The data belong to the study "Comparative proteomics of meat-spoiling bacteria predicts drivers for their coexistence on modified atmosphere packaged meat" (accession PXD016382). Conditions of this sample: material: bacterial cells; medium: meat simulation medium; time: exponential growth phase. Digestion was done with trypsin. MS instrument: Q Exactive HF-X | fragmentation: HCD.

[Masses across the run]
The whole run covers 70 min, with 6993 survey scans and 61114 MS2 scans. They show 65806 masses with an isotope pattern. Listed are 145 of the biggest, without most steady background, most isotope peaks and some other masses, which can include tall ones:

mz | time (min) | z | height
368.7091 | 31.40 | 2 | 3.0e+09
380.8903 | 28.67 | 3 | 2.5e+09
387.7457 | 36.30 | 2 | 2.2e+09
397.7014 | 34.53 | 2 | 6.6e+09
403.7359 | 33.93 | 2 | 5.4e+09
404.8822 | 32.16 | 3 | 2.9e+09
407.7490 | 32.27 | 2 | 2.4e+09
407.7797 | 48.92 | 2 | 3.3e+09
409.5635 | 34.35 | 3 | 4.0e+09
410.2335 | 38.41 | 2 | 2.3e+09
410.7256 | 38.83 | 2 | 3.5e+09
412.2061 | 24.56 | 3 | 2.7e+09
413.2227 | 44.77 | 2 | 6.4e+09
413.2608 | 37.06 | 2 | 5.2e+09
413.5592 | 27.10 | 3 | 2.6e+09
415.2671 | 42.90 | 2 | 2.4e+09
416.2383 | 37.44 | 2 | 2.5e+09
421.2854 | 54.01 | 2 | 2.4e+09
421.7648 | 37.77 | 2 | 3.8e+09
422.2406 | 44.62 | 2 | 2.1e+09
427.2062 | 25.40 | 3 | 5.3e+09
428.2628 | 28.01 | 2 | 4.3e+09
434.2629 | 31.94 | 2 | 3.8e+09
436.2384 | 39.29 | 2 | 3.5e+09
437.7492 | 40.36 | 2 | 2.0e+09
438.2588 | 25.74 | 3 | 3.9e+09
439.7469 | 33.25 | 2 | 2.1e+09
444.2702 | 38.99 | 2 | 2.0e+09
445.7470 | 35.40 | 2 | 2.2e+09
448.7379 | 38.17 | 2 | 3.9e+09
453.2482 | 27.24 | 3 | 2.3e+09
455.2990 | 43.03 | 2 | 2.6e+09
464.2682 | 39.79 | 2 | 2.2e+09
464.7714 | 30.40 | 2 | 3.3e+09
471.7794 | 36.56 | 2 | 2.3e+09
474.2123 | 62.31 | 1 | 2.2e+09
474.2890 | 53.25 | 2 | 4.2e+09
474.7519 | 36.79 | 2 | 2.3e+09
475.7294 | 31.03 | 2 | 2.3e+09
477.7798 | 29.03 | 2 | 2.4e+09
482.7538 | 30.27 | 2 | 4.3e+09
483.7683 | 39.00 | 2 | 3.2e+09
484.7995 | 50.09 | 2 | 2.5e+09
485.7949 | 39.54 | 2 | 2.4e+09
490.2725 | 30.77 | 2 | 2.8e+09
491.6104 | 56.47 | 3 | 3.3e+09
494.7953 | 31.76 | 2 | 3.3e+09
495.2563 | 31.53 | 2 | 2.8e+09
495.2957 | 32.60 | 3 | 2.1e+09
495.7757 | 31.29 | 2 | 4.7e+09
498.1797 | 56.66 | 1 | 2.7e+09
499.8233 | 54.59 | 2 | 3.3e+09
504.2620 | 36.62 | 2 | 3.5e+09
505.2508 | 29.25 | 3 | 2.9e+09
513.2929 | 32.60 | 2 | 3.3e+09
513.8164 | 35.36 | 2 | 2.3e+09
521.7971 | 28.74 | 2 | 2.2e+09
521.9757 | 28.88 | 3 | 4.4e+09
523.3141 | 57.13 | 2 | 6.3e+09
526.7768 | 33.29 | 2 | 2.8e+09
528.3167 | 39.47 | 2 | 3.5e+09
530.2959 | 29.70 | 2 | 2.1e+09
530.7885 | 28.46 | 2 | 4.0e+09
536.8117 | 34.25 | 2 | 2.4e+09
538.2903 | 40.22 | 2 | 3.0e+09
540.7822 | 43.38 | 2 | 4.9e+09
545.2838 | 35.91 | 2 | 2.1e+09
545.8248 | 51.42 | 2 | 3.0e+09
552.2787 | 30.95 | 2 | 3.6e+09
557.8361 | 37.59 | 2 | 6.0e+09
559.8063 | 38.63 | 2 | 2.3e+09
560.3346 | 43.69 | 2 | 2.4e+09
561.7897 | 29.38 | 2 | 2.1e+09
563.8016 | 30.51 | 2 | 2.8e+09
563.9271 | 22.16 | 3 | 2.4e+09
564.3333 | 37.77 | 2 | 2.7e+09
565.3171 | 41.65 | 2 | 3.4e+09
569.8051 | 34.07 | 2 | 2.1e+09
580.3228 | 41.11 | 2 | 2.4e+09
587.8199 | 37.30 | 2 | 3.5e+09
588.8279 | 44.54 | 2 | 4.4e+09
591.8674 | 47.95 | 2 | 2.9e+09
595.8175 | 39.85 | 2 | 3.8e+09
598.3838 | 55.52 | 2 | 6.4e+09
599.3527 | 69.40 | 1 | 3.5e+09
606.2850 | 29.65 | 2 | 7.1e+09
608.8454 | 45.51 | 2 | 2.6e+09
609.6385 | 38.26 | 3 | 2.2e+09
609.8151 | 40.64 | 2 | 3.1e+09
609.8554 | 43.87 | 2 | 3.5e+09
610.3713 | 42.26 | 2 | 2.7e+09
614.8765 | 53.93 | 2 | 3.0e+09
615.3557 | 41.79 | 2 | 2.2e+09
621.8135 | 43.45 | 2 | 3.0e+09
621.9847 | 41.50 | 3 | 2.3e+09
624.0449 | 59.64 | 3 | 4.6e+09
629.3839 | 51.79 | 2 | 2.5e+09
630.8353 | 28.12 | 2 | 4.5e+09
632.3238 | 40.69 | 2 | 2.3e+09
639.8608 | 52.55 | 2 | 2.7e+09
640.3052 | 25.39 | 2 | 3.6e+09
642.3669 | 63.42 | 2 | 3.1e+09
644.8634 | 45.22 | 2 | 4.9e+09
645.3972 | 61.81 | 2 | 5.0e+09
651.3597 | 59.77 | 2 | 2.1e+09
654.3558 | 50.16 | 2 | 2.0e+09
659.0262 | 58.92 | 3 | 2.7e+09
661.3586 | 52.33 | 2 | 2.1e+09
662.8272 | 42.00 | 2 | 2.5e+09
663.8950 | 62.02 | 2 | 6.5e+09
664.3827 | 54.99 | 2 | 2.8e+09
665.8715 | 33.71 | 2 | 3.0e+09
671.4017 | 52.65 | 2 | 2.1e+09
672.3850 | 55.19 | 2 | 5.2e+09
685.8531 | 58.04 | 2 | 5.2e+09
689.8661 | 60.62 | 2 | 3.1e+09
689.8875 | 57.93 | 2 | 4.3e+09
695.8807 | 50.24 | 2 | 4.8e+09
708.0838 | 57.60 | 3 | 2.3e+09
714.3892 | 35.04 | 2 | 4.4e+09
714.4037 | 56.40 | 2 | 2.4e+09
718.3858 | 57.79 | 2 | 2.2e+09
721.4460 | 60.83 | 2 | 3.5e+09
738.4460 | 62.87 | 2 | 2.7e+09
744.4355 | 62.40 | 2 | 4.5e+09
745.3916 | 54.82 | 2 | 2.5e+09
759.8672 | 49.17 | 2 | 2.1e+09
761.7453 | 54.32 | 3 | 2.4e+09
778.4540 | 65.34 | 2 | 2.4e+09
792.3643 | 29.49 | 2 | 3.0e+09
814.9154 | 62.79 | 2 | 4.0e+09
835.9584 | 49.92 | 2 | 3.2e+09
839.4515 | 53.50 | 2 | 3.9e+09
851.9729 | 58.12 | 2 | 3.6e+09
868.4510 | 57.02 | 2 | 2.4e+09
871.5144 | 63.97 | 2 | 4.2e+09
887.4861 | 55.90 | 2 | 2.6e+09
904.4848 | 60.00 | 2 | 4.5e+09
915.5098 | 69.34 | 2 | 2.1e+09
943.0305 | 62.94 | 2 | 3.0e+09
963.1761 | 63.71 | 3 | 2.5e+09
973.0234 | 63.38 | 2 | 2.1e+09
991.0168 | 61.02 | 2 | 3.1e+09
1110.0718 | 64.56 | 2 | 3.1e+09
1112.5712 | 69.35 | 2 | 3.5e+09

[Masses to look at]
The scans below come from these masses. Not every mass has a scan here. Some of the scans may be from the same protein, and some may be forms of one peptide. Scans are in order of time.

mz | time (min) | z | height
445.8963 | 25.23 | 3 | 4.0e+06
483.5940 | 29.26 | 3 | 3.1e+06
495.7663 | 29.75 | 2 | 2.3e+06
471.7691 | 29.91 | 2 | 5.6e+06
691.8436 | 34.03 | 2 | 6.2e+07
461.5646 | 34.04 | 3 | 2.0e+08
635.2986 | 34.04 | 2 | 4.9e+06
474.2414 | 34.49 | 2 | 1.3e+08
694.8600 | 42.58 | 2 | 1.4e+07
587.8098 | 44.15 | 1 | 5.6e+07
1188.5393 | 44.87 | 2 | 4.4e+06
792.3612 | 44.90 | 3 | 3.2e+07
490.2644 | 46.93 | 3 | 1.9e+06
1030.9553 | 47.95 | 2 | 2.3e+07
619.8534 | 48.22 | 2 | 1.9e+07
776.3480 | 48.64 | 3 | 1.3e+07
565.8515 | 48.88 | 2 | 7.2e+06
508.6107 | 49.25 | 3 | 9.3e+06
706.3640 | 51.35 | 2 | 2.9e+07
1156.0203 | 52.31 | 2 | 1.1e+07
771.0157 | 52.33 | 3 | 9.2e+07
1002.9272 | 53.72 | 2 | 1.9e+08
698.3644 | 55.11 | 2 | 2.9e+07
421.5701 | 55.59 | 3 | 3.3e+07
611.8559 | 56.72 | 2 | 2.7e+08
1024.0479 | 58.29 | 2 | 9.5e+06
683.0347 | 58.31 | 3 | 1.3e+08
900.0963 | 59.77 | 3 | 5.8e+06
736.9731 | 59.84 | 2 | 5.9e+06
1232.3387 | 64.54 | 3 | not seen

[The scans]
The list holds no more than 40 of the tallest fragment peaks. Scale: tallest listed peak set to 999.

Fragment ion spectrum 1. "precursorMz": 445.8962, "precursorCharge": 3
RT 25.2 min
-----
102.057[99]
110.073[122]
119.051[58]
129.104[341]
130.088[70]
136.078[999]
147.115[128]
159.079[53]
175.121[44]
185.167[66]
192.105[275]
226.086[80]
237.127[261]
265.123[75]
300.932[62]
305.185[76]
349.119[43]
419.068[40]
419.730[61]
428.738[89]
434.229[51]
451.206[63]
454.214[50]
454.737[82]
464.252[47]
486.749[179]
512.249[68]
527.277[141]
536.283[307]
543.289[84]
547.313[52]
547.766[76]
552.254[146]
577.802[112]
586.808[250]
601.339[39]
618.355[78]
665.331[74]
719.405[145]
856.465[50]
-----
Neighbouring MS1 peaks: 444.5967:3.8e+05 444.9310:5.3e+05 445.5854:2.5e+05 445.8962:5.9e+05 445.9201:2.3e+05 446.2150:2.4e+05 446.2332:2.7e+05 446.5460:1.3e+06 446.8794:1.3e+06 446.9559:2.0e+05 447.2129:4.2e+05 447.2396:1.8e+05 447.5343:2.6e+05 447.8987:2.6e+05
Ions assigned:
mz,ion
102.057,imm(E)
110.073,imm(H)
129.104,y1-H2O
130.088,y1-NH3
136.078,imm(Y)
147.115,y1
159.079,int TG
237.127,a2
265.123,b2
305.185,y3
419.730,y8-H2O 2+
428.738,y8 2+
434.229,y4
464.252,y9 2+
527.277,y11-H2O 2+
536.283,y11 2+
547.313,y5
577.802,y12-H2O 2+
586.808,y12 2+
618.355,y6
719.405,y7
856.465,y8
Candidate peptides:
  YTGSAHTAIEGTK, probability 99%

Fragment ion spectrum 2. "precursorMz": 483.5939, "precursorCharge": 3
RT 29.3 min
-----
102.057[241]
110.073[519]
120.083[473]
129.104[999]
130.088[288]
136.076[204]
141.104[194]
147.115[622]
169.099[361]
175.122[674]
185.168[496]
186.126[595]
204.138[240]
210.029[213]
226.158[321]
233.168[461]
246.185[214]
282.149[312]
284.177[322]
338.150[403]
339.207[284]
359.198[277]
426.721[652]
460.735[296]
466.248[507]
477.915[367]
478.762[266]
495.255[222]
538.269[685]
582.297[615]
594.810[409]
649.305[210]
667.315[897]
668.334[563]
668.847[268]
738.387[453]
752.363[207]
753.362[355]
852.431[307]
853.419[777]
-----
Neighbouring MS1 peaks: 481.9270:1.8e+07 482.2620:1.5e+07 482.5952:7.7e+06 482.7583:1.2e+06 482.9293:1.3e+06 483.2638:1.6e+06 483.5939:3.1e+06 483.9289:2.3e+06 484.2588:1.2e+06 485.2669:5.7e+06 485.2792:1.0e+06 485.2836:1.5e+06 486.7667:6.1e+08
Ions assigned:
mz,ion
102.057,imm(E)
110.073,imm(H)
120.083,imm(F)
129.104,y1-H2O
130.088,y1-NH3
147.115,y1
233.168,a2
246.185,y2
477.915,p-NH3 3+
478.762,y8 2+
594.810,y10 2+
Candidate peptides:
  IFMTHGHLHEVK, probability 90%

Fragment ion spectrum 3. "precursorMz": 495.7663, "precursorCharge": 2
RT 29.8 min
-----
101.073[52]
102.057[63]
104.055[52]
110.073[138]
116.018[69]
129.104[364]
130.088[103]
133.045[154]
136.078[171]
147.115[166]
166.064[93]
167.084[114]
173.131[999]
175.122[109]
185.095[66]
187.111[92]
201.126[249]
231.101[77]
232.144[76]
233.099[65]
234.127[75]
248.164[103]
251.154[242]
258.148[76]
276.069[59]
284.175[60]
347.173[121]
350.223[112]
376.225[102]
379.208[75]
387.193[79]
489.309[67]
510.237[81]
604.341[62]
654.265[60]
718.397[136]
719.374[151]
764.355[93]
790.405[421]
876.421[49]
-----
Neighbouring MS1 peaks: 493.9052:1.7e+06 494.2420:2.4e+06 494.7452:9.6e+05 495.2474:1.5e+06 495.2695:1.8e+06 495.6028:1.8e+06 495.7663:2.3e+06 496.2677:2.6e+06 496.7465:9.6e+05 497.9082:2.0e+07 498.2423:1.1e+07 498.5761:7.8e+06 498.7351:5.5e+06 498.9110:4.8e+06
Ions assigned:
mz,ion
102.057,imm(E)
129.104,y1-H2O
130.088,y1-NH3
147.115,y1
173.131,a2
201.126,b2
258.148,b3
387.193,b4
604.341,y5
790.405,y7
Candidate peptides:
  SIGEEKAEK, probability 50%

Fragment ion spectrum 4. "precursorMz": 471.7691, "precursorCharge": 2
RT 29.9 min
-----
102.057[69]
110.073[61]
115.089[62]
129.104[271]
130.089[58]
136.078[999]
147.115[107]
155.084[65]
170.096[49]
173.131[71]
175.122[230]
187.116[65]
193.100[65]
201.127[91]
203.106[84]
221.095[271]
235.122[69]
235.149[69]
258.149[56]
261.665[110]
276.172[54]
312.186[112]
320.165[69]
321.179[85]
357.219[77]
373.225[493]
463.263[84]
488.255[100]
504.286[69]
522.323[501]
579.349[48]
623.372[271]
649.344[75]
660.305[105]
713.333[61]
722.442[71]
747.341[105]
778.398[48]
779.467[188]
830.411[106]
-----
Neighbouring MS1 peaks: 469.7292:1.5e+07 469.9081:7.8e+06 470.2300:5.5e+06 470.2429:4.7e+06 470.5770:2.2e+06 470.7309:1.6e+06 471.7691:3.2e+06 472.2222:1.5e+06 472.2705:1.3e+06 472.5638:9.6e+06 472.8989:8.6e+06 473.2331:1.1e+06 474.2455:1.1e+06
Ions assigned:
mz,ion
110.073,imm(H)
136.078,imm(Y)
173.131,int VT-CO
175.122,y1
193.100,a2
201.127,int VT
221.095,b2
258.149,int GVT
261.665,y4 2+
312.186,y2
320.165,b3
522.323,y4
623.372,y5
722.442,y6
779.467,y7
Candidate peptides:
  YGVTPIHR, probability 99%
Likely co-fragmented peptide: YGPHTLSGDDPTR, charge 3, m/z 472.56; its peaks: y2 276.172, y3 373.225, y4 488.255, y6 660.305, y7 747.341

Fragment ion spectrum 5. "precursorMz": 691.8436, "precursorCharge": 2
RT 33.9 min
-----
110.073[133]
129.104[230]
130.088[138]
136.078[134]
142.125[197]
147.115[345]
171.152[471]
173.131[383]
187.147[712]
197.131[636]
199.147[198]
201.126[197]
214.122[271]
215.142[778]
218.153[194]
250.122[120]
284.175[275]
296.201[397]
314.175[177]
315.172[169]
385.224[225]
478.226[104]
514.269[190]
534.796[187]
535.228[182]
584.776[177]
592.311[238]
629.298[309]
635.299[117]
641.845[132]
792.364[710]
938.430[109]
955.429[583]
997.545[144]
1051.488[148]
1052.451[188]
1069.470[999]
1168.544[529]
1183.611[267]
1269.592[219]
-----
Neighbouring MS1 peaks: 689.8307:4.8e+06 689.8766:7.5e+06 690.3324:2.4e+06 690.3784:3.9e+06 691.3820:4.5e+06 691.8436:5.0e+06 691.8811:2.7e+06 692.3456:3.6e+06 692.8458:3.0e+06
Ions assigned:
mz,ion
110.073,imm(H)
129.104,y1-H2O
130.088,y1-NH3
136.078,imm(Y)
147.115,y1
173.131,int TV-CO
187.147,a2
197.131,b2-H2O
201.126,int TV
214.122,int VN
215.142,b2
284.175,y2
296.201,b3-H2O
315.172,int TVN
385.224,y3
514.269,y4
584.776,y9 2+
629.298,y5
635.299,y10 2+
792.364,y6
955.429,y7
1052.451,y8-NH3
1069.470,y8
1168.544,y9
1269.592,y10
Candidate peptides:
  ITVNYYDETHK, probability 99%
Likely co-fragmented peptide: VVDAGTHEELLAK, charge 2, m/z 691.38; its peaks: b2 199.147, y2 218.153, b3 314.175, b9 938.430, y9 997.545, y11 1183.611

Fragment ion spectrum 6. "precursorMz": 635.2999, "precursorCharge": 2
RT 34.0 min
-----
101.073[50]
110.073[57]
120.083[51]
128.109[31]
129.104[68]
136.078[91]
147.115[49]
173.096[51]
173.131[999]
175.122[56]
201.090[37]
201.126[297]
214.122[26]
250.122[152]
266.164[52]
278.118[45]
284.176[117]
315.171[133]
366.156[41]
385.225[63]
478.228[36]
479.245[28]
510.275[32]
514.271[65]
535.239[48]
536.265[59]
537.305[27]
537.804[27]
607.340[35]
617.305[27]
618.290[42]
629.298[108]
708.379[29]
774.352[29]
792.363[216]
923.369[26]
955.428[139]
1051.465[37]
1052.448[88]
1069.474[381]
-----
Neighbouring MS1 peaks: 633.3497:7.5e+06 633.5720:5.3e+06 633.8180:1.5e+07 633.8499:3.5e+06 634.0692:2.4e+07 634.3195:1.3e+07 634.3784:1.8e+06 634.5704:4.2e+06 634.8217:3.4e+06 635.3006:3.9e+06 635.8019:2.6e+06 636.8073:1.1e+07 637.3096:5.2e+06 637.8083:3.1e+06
Relative to scan 5, this peptide measures about 113.09 Da lighter. The two peak together, so the shorter may have broken off the longer in the ion source. The peaks in common include that scan's y1, y2, y3, y4, y5, y6, y7 and y8.
Ions assigned:
mz,ion
110.073,imm(H)
129.104,y1-H2O
136.078,imm(Y)
147.115,y1
173.131,a2
201.126,b2
214.122,int VN
250.122,int NY-CO
266.164,y2-H2O
278.118,int NY
284.176,y2
315.171,b3
385.225,y3
514.271,y4
535.239,y8 2+
629.298,y5
774.352,y6-H2O
792.363,y6
955.428,y7
1051.465,y8-H2O
1052.448,y8-NH3
1069.474,y8
Candidate peptides:
  TVNYYDETHK, probability 99%

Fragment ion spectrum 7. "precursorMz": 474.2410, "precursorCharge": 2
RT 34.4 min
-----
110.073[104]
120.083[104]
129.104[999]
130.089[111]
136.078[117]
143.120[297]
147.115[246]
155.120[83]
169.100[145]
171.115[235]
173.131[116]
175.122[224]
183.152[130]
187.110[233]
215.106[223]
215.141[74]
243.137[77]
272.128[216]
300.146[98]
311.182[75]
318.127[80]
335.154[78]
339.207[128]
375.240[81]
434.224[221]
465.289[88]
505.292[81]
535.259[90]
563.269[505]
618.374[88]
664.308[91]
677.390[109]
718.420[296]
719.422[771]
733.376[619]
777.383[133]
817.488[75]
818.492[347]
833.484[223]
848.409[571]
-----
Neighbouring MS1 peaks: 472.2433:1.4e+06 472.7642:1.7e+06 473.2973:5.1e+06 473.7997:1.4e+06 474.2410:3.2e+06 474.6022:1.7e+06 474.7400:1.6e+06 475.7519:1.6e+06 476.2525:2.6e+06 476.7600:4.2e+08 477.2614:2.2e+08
Ions assigned:
mz,ion
175.122,y1
187.110,a2
215.106,b2
272.128,b3
318.127,y2-NH3
335.154,y2
434.224,y3
563.269,y4
733.376,y6
848.409,y7
Candidate peptides:
  VDGLEVC[+57.0215]R, probability 99%

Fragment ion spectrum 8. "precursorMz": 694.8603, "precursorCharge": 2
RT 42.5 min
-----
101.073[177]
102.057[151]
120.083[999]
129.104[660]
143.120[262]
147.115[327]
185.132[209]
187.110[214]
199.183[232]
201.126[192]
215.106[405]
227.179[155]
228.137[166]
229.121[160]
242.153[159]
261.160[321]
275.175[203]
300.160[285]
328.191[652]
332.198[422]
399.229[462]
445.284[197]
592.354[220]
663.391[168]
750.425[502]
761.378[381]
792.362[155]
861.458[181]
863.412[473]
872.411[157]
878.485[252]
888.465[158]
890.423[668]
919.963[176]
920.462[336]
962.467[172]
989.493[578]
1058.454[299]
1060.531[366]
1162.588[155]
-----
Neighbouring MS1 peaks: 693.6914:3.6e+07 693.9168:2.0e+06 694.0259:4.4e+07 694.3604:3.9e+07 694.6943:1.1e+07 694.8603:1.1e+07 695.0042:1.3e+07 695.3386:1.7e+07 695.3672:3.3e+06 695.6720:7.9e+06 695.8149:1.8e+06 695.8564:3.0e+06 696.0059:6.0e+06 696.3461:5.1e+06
Ions assigned:
mz,ion
101.073,imm(Q)
102.057,imm(E)
129.104,y1-H2O
147.115,y1
187.110,a2
215.106,b2
275.175,y2
300.160,int DLA
328.191,b3
399.229,b4
761.378,y6
872.411,y7-H2O
890.423,y7
989.493,y8
1060.531,y9
Candidate peptides:
  VDLAVEEEDIQK via the M+1 peak, probability 99%

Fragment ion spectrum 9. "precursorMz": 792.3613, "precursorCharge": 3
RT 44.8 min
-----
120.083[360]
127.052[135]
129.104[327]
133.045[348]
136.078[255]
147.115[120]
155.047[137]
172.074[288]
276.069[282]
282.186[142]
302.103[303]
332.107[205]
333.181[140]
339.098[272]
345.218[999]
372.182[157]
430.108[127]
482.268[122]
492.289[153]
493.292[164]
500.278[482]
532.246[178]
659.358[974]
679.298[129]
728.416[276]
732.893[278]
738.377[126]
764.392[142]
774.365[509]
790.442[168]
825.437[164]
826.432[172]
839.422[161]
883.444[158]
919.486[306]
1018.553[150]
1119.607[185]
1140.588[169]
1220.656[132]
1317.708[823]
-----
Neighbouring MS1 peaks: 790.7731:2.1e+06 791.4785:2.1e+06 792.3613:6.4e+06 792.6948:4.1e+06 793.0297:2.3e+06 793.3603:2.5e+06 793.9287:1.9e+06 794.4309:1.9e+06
Ions assigned:
mz,ion
120.083,imm(F)
129.104,y1-H2O
133.045,imm(C(cam))
136.078,imm(Y)
147.115,y1
155.047,b2-NH3
172.074,b2
276.069,int C[+57.0215]D
302.103,int DDA
332.107,b3
333.181,y3
430.108,b4-NH3
659.358,y12 2+
732.893,y13 2+
790.442,y7
883.444,y16 2+
919.486,y8
1018.553,y9
1119.607,y10
1220.656,y11
1317.708,y12
Candidate peptides:
  GNC[+57.0215]DYDDAFPTTVETEVKGEK, probability 99%

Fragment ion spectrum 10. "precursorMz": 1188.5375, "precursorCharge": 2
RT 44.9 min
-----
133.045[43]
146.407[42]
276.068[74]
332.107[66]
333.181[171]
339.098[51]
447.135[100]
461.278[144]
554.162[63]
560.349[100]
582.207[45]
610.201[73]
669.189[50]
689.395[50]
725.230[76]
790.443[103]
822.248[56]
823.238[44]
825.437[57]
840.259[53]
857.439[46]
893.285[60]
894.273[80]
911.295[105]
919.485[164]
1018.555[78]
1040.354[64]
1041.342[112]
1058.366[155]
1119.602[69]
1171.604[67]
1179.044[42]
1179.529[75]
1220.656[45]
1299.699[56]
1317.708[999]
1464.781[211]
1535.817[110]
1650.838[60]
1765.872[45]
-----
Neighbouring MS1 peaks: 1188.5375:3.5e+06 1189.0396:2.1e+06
Ions assigned:
mz,ion
133.045,imm(C(cam))
276.068,int C[+57.0215]D
332.107,b3
333.181,y3
447.135,b4
461.278,y4
554.162,int C[+57.0215]DYD
560.349,y5
582.207,a5
610.201,b5
689.395,y6
725.230,b6
790.443,y7
822.248,b7-H2O
823.238,b7-NH3
840.259,b7
893.285,b8-H2O
894.273,b8-NH3
911.295,b8
919.485,y8
1018.555,y9
1040.354,b9-H2O
1041.342,b9-NH3
1058.366,b9
1119.602,y10
1179.529,p-NH3 2+
1220.656,y11
1299.699,y12-H2O
1317.708,y12
1464.781,y13
1535.817,y14
1650.838,y15
1765.872,y16
Candidate peptides:
  GNC[+57.0215]DYDDAFPTTVETEVKGEK via the M+1 peak, probability 99%

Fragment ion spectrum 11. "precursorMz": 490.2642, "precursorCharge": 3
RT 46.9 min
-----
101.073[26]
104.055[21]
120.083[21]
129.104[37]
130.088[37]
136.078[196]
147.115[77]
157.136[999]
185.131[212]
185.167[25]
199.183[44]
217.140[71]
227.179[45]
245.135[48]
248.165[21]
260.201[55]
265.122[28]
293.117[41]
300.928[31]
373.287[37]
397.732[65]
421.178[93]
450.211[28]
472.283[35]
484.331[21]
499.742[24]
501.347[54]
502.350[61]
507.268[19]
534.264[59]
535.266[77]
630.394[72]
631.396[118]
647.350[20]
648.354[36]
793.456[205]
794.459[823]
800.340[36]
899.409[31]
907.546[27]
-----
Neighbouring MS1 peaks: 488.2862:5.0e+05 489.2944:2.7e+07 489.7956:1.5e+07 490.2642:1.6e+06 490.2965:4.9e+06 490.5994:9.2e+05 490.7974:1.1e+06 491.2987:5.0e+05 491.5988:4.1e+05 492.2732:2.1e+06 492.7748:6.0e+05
Ions assigned:
mz,ion
104.055,imm(M)
217.140,a2
245.135,b2
450.211,y8 2+
499.742,y9 2+
800.340,y7
899.409,y8
Candidate peptides:
  MLILVVSDNHGDR, probability 90%

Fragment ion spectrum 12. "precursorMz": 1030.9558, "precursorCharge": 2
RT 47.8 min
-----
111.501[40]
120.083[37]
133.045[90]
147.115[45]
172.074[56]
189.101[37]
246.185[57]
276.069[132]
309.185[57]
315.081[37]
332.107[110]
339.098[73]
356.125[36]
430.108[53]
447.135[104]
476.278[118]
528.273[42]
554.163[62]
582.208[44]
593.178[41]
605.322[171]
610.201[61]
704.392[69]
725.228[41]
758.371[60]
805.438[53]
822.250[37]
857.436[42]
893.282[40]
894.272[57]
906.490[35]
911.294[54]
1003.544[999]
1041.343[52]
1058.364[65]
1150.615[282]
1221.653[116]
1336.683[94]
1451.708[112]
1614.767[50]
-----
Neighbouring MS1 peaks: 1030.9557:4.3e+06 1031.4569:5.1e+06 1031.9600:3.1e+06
Compared with scan 9, this peptide measures about 314.17 Da lighter. Shared peaks include scan 9's b2, b3 and y1. Shifted by that mass: that scan's y7 to 476.278 (y4 here), y8 to 605.322 (y5 here), y9 to 704.392 (y6 here), y10 to 805.438 (y7 here), y11 to 906.490 (y8 here).
Ions assigned:
mz,ion
120.083,imm(F)
133.045,imm(C(cam))
147.115,y1
172.074,b2
246.185,y2
276.069,int C[+57.0215]D
315.081,b3-NH3
332.107,b3
430.108,b4-NH3
447.135,b4
476.278,y4
528.273,int PTTVE
554.163,int C[+57.0215]DYD
582.208,a5
593.178,b5-NH3
605.322,y5
610.201,b5
704.392,y6
725.228,b6
805.438,y7
822.250,b7-H2O
893.282,b8-H2O
894.272,b8-NH3
906.490,y8
911.294,b8
1003.544,y9
1041.343,b9-NH3
1058.364,b9
1150.615,y10
1221.653,y11
1336.683,y12
1451.708,y13
1614.767,y14
Candidate peptides:
  GNC[+57.0215]DYDDAFPTTVETEVK, probability 99%

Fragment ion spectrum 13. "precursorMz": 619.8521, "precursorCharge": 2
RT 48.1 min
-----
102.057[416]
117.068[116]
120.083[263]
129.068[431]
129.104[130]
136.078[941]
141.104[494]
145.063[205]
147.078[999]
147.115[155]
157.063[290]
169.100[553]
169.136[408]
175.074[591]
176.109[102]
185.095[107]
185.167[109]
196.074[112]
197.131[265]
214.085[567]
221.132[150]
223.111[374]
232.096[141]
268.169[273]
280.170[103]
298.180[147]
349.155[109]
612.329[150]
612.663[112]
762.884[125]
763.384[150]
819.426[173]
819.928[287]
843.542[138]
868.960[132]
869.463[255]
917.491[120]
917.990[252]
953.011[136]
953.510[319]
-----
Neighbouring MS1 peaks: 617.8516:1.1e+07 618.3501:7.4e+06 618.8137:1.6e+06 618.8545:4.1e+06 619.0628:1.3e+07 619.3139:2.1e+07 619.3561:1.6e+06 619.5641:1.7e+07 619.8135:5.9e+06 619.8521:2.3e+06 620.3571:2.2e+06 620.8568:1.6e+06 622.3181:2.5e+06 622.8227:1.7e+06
Ions assigned:
mz,ion
120.083,imm(F)
147.115,y1
221.132,a2
843.542,y8
Candidate peptides:
  FTM[+15.9949]NTLLLAAK, probability 60%

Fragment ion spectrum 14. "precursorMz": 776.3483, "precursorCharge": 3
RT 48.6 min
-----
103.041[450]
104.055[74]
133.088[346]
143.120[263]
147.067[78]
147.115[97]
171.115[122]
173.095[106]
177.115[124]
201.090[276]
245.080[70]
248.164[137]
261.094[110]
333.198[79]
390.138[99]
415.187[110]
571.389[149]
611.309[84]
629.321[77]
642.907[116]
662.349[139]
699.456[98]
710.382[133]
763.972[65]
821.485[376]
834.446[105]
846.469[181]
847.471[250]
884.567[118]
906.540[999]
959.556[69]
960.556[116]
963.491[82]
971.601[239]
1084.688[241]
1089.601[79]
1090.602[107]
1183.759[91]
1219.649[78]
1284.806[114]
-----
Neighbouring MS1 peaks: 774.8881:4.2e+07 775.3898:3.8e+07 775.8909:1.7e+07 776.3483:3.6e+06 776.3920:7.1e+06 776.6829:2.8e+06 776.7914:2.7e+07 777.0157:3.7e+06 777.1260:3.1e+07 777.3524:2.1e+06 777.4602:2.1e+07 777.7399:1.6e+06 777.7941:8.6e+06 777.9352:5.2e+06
Ions assigned:
mz,ion
104.055,imm(M)
147.115,y1
333.198,y2
834.446,y7
963.491,y8
Candidate peptides:
  VDGM[+15.9949]FHC[+57.0215]GDSELEATDTIWK, probability 90%

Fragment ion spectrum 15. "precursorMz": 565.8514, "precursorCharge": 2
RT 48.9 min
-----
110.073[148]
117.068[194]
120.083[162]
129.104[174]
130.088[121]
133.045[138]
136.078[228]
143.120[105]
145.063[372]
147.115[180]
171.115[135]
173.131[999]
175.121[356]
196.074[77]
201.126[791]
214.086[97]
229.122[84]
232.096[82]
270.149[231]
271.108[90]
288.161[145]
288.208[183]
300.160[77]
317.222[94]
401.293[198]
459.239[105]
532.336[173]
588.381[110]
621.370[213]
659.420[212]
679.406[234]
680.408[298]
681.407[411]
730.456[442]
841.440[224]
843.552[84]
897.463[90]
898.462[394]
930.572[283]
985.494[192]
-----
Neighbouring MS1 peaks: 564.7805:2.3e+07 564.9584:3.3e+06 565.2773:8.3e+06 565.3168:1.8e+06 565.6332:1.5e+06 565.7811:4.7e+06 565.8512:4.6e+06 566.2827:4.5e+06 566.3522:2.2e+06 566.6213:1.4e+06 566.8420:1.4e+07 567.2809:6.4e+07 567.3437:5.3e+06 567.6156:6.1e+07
Ions assigned:
mz,ion
129.104,y1-H2O
130.088,y1-NH3
143.120,int VA-CO
147.115,y1
171.115,int VA
173.131,a2
201.126,b2
270.149,b3-H2O
288.161,b3
317.222,y3
588.381,y6
659.420,y7
730.456,y8
930.572,y10
Candidate peptides:
  SLSIAAASIVAK, probability 99%
Likely co-fragmented peptide: SGSGC[+57.0215]FMLIR, charge 2, m/z 564.28; its peaks: b2 145.063, y1 175.121, b3 232.096, y2 288.208, y3 401.293, y4 532.336, y5 679.406

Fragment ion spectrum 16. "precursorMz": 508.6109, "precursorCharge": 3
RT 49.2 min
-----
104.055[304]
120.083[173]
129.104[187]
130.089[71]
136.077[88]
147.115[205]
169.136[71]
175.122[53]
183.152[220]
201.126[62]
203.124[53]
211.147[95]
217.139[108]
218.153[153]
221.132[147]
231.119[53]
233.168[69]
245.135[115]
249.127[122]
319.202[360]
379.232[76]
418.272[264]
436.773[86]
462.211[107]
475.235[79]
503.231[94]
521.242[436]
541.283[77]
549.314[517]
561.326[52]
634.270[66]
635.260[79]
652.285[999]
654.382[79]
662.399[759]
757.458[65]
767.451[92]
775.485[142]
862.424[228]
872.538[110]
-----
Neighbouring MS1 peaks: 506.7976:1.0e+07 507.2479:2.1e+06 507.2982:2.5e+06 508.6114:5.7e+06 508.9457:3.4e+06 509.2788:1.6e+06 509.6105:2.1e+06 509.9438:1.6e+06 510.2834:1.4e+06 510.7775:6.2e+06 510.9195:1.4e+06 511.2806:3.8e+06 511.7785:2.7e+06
Ions assigned:
mz,ion
104.055,imm(M)
129.104,y1-H2O
130.089,y1-NH3
136.077,imm(Y)
147.115,y1
183.152,int PI-CO
201.126,y2-NH3
203.124,int MV-CO
211.147,int PI
217.139,int IM-CO
218.153,y2
231.119,int MV
245.135,int IM
319.202,y3
418.272,y4
436.773,y8 2+
503.231,b4-H2O
521.242,b4
549.314,y5
634.270,b5-H2O
635.260,b5-NH3
652.285,b5
662.399,y6
775.485,y7
862.424,b7
872.538,y8
Candidate peptides:
  KNYDMPIIMVTAK, probability 99%

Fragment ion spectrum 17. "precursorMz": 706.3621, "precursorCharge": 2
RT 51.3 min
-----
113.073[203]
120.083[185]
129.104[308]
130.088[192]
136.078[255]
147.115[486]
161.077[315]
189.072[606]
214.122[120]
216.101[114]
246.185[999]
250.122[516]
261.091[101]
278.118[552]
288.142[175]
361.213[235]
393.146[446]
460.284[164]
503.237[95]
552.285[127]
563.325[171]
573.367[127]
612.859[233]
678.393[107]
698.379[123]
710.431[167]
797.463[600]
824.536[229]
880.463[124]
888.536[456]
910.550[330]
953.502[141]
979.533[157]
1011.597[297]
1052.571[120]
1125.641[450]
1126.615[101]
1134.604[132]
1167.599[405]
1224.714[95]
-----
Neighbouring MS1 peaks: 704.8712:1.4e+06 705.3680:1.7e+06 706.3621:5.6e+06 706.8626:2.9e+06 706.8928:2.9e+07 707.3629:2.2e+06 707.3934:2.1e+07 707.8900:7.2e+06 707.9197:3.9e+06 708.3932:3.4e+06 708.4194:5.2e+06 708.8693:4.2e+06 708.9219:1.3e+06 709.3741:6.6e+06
Ions assigned:
mz,ion
129.104,y1-H2O
130.088,y1-NH3
136.078,imm(Y)
147.115,y1
250.122,a2
261.091,b2-NH3
278.118,b2
393.146,b3
678.393,y6
824.536,y8-CH4SO
888.536,y8
1134.604,y10
Candidate peptides:
  NYDMPIIM[+15.9949]VTAK, probability 90%
Likely co-fragmented peptide: GMVNTISHLVDVK, charge 2, m/z 706.89; its peaks: b2 189.072, y2 246.185, b3 288.142, y3 361.213, y4 460.284, b5 503.237, y5 573.367, y6 710.431, y7 797.463, y8 910.550, b9 953.502, y9 1011.597, b10 1052.571, y10 1125.641, b11 1167.599, y11 1224.714

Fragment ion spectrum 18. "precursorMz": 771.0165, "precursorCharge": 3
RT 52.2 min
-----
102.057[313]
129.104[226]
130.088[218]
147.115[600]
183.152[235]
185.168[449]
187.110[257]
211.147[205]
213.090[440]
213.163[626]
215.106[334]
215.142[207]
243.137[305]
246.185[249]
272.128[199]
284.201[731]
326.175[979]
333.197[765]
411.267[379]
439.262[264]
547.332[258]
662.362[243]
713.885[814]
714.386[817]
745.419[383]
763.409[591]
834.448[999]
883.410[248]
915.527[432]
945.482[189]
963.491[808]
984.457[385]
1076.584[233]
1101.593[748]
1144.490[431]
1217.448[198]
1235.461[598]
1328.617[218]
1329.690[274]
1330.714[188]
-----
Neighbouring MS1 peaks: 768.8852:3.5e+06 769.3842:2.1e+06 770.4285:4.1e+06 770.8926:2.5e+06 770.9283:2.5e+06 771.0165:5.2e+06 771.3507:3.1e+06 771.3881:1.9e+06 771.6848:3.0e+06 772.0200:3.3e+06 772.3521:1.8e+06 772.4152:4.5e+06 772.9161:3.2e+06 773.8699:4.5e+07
Compared with scan 14, this peptide measures about 16.00 Da lighter. Recurring here: that scan's y1, y2, y7 and y8.
Ions assigned:
mz,ion
102.057,imm(E)
129.104,y1-H2O
130.088,y1-NH3
147.115,y1
187.110,a2
215.106,b2
272.128,b3
333.197,y2
547.332,y4
662.362,y5
763.409,y6
834.448,y7
945.482,y8-H2O
963.491,y8
1076.584,y9
1217.448,b11-H2O
1235.461,b11
Candidate peptides:
  VDGMFHC[+57.0215]GDSELEATDTIWK, probability 99%
Likely co-fragmented peptide: LPDIGEGIAEGEIVK, charge 2, m/z 770.43; its peaks: b2 211.147, y2 246.185, b3 326.175, b4 439.262, y7 745.419, y9 915.527, y11 1101.593

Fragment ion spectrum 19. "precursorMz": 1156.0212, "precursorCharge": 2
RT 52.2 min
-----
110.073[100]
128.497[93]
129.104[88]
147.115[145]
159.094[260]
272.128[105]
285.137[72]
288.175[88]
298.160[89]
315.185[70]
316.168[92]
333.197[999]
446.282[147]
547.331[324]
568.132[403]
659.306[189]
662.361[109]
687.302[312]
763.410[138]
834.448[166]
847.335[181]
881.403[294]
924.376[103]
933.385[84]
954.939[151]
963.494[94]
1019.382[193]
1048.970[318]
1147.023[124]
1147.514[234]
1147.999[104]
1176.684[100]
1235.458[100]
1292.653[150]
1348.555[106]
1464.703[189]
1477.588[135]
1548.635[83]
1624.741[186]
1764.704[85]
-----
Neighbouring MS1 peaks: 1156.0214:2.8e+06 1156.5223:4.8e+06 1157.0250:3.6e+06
The same neutral mass as scan 18, at another charge and at about the same time. Recurring here: that scan's b11, y1, y2, y4, y5, y6, y7 and y8.
Ions assigned:
mz,ion
110.073,imm(H)
129.104,y1-H2O
147.115,y1
159.094,imm(W)
272.128,b3
285.137,int FH
315.185,y2-H2O
316.168,y2-NH3
333.197,y2
446.282,y3
547.331,y4
659.306,a6
662.361,y5
687.302,b6
763.410,y6
834.448,y7
847.335,b7
881.403,y15 2+
924.376,b17-H2O 2+
933.385,b17 2+
954.939,y16 2+
963.494,y8
1019.382,b9
1048.970,y18 2+
1147.023,p-H2O 2+
1147.514,p-NH3 2+
1235.458,b11
1292.653,y11
1348.555,b12
1464.703,y13
1477.588,b13
1548.635,b14
1624.741,y14
1764.704,b16
Candidate peptides:
  VDGMFHC[+57.0215]GDSELEATDTIWK, probability 99%

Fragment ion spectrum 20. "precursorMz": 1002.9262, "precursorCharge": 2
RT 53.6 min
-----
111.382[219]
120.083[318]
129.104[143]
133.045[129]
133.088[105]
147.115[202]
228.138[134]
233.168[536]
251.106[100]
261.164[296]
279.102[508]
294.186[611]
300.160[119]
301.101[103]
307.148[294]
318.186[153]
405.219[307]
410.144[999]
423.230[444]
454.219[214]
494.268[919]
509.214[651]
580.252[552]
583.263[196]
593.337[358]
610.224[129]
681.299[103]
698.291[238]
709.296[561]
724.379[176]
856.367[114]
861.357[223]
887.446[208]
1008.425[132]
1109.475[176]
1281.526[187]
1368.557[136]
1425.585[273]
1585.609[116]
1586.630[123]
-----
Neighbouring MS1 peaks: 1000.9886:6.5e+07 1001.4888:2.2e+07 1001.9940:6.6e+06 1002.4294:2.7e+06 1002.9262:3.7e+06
Ions assigned:
mz,ion
120.083,imm(F)
129.104,y1-H2O
133.045,imm(C(cam))
147.115,y1
233.168,a2
261.164,b2
307.148,y2
318.186,b3
454.219,y3
583.263,y4
698.291,y5
861.357,y6
1008.425,y7
1109.475,y8
1281.526,y10
1368.557,y11
1425.585,y12
1585.609,y13
Candidate peptides:
  IFGTC[+57.0215]GSGDTFYDEFC[+57.0215]K via the M+1 peak, probability 99%

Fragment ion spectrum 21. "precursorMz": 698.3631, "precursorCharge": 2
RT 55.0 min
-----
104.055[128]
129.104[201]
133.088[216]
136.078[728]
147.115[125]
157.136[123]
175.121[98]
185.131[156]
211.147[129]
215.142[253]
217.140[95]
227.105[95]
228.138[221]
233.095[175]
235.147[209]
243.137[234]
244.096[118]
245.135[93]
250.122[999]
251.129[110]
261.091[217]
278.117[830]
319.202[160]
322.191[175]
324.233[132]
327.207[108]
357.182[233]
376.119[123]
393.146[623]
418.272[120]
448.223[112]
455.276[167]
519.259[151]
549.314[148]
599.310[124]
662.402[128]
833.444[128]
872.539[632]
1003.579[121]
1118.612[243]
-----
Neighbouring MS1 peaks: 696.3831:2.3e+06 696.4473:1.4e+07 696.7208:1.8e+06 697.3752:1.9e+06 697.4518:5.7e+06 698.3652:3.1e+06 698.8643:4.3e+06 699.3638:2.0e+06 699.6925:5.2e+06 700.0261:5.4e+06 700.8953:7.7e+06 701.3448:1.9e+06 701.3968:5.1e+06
Compared with scan 17, this peptide measures about 16.00 Da lighter. Recurring here: scan 17's b2, b3 and y1. Moved by the same mass: scan 17's y6 to 662.402, y8 to 872.539, y10 to 1118.612.
Ions assigned:
mz,ion
104.055,imm(M)
129.104,y1-H2O
136.078,imm(Y)
147.115,y1
211.147,int PI
217.140,int IM-CO
245.135,int IM
250.122,a2
261.091,b2-NH3
278.117,b2
319.202,y3
324.233,int PII
376.119,b3-NH3
393.146,b3
418.272,y4
455.276,int MPII
549.314,y5
662.402,y6
872.539,y8
1003.579,y9
1118.612,y10
Candidate peptides:
  NYDMPIIMVTAK, probability 99%

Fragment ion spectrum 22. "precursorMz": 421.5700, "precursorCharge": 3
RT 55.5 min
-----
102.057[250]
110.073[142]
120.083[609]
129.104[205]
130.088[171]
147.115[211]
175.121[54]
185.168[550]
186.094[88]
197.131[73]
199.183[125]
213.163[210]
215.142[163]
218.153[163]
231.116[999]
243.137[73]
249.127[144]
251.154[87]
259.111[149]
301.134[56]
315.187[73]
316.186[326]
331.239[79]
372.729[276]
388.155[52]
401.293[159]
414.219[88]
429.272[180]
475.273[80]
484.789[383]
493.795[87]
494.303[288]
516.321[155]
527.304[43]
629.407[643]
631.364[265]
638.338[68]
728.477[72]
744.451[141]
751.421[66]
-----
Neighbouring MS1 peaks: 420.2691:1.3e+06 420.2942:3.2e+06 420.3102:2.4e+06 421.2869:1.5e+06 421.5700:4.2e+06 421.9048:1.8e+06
Ions assigned:
mz,ion
102.057,a1
110.073,imm(H)
120.083,imm(F)
129.104,y1-H2O
130.088,y1-NH3
147.115,y1
215.142,int EL-CO
218.153,y2
243.137,int EL
249.127,a2
251.154,int LH
259.111,b2-H2O
301.134,int HY
316.186,y5 2+
331.239,y3
372.729,y6 2+
388.155,b3-H2O
414.219,int LHY
429.272,y7 2+
484.789,y8-H2O 2+
493.795,y8 2+
494.303,y4
527.304,int LLHY
631.364,y5
744.451,y6
Candidate peptides:
  EFELLHYLAK, probability 99%

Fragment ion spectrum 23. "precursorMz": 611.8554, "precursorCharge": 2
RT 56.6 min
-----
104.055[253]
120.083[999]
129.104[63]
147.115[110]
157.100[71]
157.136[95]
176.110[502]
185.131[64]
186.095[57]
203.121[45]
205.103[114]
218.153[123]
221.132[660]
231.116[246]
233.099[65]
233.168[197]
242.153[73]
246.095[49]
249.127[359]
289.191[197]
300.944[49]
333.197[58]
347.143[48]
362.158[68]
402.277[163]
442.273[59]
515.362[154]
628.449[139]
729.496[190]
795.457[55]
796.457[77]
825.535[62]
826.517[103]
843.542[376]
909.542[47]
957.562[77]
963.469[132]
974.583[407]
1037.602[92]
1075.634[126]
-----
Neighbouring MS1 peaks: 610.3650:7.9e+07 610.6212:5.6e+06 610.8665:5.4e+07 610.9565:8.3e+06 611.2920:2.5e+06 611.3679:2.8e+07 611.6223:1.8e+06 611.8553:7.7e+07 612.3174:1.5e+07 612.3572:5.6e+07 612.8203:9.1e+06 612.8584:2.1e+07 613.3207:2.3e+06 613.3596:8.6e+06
Ions assigned:
mz,ion
104.055,imm(M)
120.083,imm(F)
129.104,y1-H2O
147.115,y1
157.136,int LA-CO
185.131,int LA
205.103,int TM-CO
218.153,y2
221.132,a2
231.116,b2-H2O
233.099,int TM
246.095,int MN
249.127,b2
289.191,y3
347.143,int TMN
362.158,b3-H2O
402.277,y4
442.273,int NTLL
515.362,y5
628.449,y6
729.496,y7
825.535,y8-H2O
826.517,y8-NH3
843.542,y8
957.562,y9-NH3
974.583,y9
1075.634,y10
Candidate peptides:
  FTMNTLLLAAK, probability 99%

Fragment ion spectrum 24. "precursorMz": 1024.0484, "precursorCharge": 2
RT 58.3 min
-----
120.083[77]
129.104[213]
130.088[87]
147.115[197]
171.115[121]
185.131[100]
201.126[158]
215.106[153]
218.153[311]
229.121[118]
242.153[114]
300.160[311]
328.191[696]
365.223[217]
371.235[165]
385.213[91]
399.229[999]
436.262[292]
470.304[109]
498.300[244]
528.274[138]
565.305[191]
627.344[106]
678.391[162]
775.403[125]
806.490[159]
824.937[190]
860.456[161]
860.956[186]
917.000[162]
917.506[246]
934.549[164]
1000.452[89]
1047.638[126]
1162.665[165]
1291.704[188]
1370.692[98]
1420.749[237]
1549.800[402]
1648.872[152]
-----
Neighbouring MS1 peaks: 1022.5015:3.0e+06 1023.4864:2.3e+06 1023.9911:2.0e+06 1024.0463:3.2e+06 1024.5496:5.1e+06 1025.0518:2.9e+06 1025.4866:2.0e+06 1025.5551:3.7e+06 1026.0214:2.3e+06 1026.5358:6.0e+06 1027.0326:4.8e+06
Ions assigned:
mz,ion
120.083,imm(F)
129.104,y1-H2O
130.088,y1-NH3
147.115,y1
171.115,int AV
185.131,int LA
201.126,y2-NH3
215.106,b2
218.153,y2
229.121,int DL
242.153,int IQ
300.160,int DLA
328.191,b3
365.223,y3
371.235,a4
399.229,b4
436.262,y4
470.304,a5
498.300,b5
565.305,y5
627.344,b6
678.391,y6
775.403,y13 2+
806.490,y7
824.937,y14 2+
860.456,y15 2+
860.956,y15 2+ isotope
917.000,y16 2+
917.506,y16 2+ isotope
934.549,y8
1047.638,y9
1162.665,y10
1291.704,y11
1420.749,y12
1549.800,y13
1648.872,y14
Candidate peptides:
  VDLAVEEEDIQKLEAFAK, probability 99%

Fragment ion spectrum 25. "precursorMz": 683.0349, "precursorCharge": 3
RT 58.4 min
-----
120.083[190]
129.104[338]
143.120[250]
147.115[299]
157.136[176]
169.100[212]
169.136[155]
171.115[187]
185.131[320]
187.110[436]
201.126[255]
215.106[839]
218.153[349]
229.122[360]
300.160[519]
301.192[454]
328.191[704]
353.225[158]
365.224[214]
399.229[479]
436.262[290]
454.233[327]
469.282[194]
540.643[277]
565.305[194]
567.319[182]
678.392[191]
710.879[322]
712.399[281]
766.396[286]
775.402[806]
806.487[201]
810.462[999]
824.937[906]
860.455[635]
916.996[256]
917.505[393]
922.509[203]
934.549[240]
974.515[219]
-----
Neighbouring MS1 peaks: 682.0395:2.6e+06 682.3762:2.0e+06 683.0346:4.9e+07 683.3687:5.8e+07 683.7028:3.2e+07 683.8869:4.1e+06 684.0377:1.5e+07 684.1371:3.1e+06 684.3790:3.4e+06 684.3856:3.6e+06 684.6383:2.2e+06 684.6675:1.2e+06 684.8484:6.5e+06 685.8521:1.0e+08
Same neutral mass as scan 24, in a different charge state and at about the same time. Recurring here: that scan's y5, y6, y7, y8, y13 2+, y14 2+, y15 2+ and y16 2+.
Ions assigned:
mz,ion
120.083,imm(F)
129.104,y1-H2O
143.120,int AV-CO
147.115,y1
157.136,int LA-CO
171.115,int AV
185.131,int LA
187.110,a2
201.126,y2-NH3
215.106,b2
218.153,y2
229.122,int DL
300.160,int DLA
328.191,b3
365.224,y3
399.229,b4
436.262,y4
565.305,y5
678.392,y6
710.879,y12 2+
766.396,y13-H2O 2+
775.402,y13 2+
806.487,y7
824.937,y14 2+
860.455,y15 2+
916.996,y16 2+
917.505,y16 2+ isotope
934.549,y8
974.515,y17 2+
Candidate peptides:
  VDLAVEEEDIQKLEAFAK, probability 99%

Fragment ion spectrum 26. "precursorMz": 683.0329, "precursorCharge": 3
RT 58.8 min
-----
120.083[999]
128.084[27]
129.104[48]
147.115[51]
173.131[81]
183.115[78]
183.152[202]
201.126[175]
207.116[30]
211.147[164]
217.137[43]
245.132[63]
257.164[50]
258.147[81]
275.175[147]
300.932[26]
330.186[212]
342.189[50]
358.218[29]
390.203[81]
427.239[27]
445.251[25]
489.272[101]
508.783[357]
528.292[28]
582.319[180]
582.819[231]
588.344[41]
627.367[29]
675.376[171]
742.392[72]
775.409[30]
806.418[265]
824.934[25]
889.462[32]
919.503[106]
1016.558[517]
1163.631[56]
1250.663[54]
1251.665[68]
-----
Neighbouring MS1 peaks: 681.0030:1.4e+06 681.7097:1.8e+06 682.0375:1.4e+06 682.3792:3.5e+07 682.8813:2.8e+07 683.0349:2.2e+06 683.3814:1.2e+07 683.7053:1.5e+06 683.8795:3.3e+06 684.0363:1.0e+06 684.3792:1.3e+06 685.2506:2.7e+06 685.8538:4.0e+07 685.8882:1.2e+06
Ions assigned:
mz,ion
120.083,imm(F)
147.115,y1
183.115,y3 2+
201.126,y2-NH3
806.418,b14 2+
824.934,y14 2+
Candidate peptides:
  VDLAVEEEDIQKLEAFAK, probability 50%

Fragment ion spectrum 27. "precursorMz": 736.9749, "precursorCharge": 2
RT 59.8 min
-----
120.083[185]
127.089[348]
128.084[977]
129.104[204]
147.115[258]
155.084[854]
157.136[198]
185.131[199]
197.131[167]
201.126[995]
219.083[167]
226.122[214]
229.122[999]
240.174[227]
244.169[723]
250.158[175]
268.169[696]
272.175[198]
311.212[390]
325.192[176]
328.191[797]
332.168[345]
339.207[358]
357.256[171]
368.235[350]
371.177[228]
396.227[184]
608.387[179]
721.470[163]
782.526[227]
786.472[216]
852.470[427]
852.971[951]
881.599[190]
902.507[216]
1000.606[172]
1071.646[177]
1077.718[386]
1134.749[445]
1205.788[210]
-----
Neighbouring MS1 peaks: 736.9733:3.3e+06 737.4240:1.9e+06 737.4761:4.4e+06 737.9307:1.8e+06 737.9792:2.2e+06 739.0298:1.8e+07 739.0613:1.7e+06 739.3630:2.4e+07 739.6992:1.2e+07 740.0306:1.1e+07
Ions assigned:
mz,ion
127.089,a2
129.104,y1-H2O
147.115,y1
155.084,b2
226.122,int AGP
240.174,a3
244.169,y2
250.158,b3-H2O
268.169,b3
311.212,a4
325.192,int AGPV
339.207,b4
357.256,y3
368.235,a5
396.227,b5
782.526,y8
881.599,y9
1077.718,y11
1134.749,y12
1205.788,y13
Candidate peptides:
  GPLAGPVVAAAVILPK, probability 99%

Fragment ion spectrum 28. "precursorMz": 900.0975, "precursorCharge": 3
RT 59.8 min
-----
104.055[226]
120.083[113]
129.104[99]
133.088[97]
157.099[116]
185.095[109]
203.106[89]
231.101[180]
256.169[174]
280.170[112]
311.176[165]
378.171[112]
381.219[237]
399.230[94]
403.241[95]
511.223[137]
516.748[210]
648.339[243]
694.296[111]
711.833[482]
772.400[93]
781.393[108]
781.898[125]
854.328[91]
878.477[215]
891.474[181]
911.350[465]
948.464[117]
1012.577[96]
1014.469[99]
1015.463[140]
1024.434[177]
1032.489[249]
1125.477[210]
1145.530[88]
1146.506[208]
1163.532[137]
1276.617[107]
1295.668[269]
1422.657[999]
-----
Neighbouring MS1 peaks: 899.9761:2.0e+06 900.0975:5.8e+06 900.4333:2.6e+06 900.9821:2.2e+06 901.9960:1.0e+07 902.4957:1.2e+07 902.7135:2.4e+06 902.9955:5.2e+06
Ions assigned: nothing assigned
Candidate peptides: unknown

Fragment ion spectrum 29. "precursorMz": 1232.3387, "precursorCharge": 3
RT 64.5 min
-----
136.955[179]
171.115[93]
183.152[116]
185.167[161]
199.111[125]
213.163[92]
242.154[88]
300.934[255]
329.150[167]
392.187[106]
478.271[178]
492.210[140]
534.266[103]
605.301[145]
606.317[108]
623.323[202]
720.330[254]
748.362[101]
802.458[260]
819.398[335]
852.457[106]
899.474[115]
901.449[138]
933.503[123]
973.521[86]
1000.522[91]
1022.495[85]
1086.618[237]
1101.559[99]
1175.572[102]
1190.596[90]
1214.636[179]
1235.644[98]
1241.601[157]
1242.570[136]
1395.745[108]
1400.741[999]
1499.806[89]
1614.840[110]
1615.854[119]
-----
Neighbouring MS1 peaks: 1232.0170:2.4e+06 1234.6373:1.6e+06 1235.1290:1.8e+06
Ions assigned: nothing assigned
Candidate peptides: none found

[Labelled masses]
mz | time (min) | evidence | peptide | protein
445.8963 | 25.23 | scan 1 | YTGSAHTAIEGTK | ATP-dependent helicase (A0A7Z8CZW1)
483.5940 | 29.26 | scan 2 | IFMTHGHLHEVK | Phosphoesterase (A0A2R8A1R2)
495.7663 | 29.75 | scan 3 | SIGEEKAEK (uncertain) | ATP-dependent helicase (A0A7Z8CZW1), if the peptide is right
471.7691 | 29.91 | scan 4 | YGVTPIHR | rnhB
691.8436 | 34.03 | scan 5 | ITVNYYDETHK | Phosphoesterase (A0A2R8A1R2)
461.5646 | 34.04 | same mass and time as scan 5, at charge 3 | ITVNYYDETHK | Phosphoesterase (A0A2R8A1R2)
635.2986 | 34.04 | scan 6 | TVNYYDETHK | Phosphoesterase (A0A2R8A1R2)
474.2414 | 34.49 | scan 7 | VDGLEVC[+57.0215]R | yycF
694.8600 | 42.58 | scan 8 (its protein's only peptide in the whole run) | VDLAVEEEDIQK via the M+1 peak | Flavodoxin (A0A2R7ZZI7) (rests on one peptide)
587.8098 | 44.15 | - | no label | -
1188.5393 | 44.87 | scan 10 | GNC[+57.0215]DYDDAFPTTVETEVKGEK via the M+1 peak | Phosphoesterase (A0A2R8A1R2)
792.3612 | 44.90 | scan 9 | GNC[+57.0215]DYDDAFPTTVETEVKGEK | Phosphoesterase (A0A2R8A1R2)
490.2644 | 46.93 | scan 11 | MLILVVSDNHGDR | Phosphoesterase (A0A2R8A1R2)
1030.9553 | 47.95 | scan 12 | GNC[+57.0215]DYDDAFPTTVETEVK | Phosphoesterase (A0A2R8A1R2)
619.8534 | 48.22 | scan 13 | FTM[+15.9949]NTLLLAAK (uncertain) | Phosphoesterase (A0A2R8A1R2), if the peptide is right
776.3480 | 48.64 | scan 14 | VDGM[+15.9949]FHC[+57.0215]GDSELEATDTIWK | Phosphoesterase (A0A2R8A1R2)
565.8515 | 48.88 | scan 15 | SLSIAAASIVAK | rnhB
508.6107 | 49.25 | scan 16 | KNYDMPIIMVTAK | yycF
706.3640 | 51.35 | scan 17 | NYDMPIIM[+15.9949]VTAK | yycF
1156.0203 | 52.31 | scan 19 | VDGMFHC[+57.0215]GDSELEATDTIWK | Phosphoesterase (A0A2R8A1R2)
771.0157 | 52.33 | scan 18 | VDGMFHC[+57.0215]GDSELEATDTIWK | Phosphoesterase (A0A2R8A1R2)
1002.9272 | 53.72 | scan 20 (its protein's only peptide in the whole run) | IFGTC[+57.0215]GSGDTFYDEFC[+57.0215]K via the M+1 peak | Flavodoxin (A0A2R7ZZI7) (rests on one peptide)
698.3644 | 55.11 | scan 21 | NYDMPIIMVTAK | yycF
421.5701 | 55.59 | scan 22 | EFELLHYLAK | yycF
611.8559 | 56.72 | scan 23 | FTMNTLLLAAK | Phosphoesterase (A0A2R8A1R2)
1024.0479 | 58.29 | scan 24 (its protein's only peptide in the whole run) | VDLAVEEEDIQKLEAFAK | Flavodoxin (A0A2R7ZZI7) (rests on one peptide)
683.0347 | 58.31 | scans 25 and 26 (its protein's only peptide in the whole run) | VDLAVEEEDIQKLEAFAK | Flavodoxin (A0A2R7ZZI7) (rests on one peptide)
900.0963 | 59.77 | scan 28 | no label | -
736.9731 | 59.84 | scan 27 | GPLAGPVVAAAVILPK | rnhB
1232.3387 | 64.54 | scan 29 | no label | -

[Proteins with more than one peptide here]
- Scans 2, 5, 6, 9, 10, 11, 12, 14, 18, 19 and 23: 8 peptides of Phosphoesterase (CKN69_12920, A0A2R8A1R2). These scans cover residues 1-13, 27-46, 53-96 and 149-159 of its 170 residues. Scan 13 may belong here too.
- Scans 4, 15 and 27: 3 peptides of Ribonuclease HII (rnhB, A0A2R8A097). These scans cover residues 84-99, 191-202 and 239-246 of its 260 residues.
- Scans 7, 16, 17, 21 and 22: 4 peptides of Transcriptional regulatory protein WalR (yycF, A0AAW8RC08). These scans cover residues 58-65, 69-81 and 162-171 of its 235 residues.
- Scans 8, 20, 24 and 25: 3 peptides of Flavodoxin (CKN69_01900, A0A2R7ZZI7). These scans cover residues 84-100 and 123-140 of its 146 residues. Scan 26 may belong here too.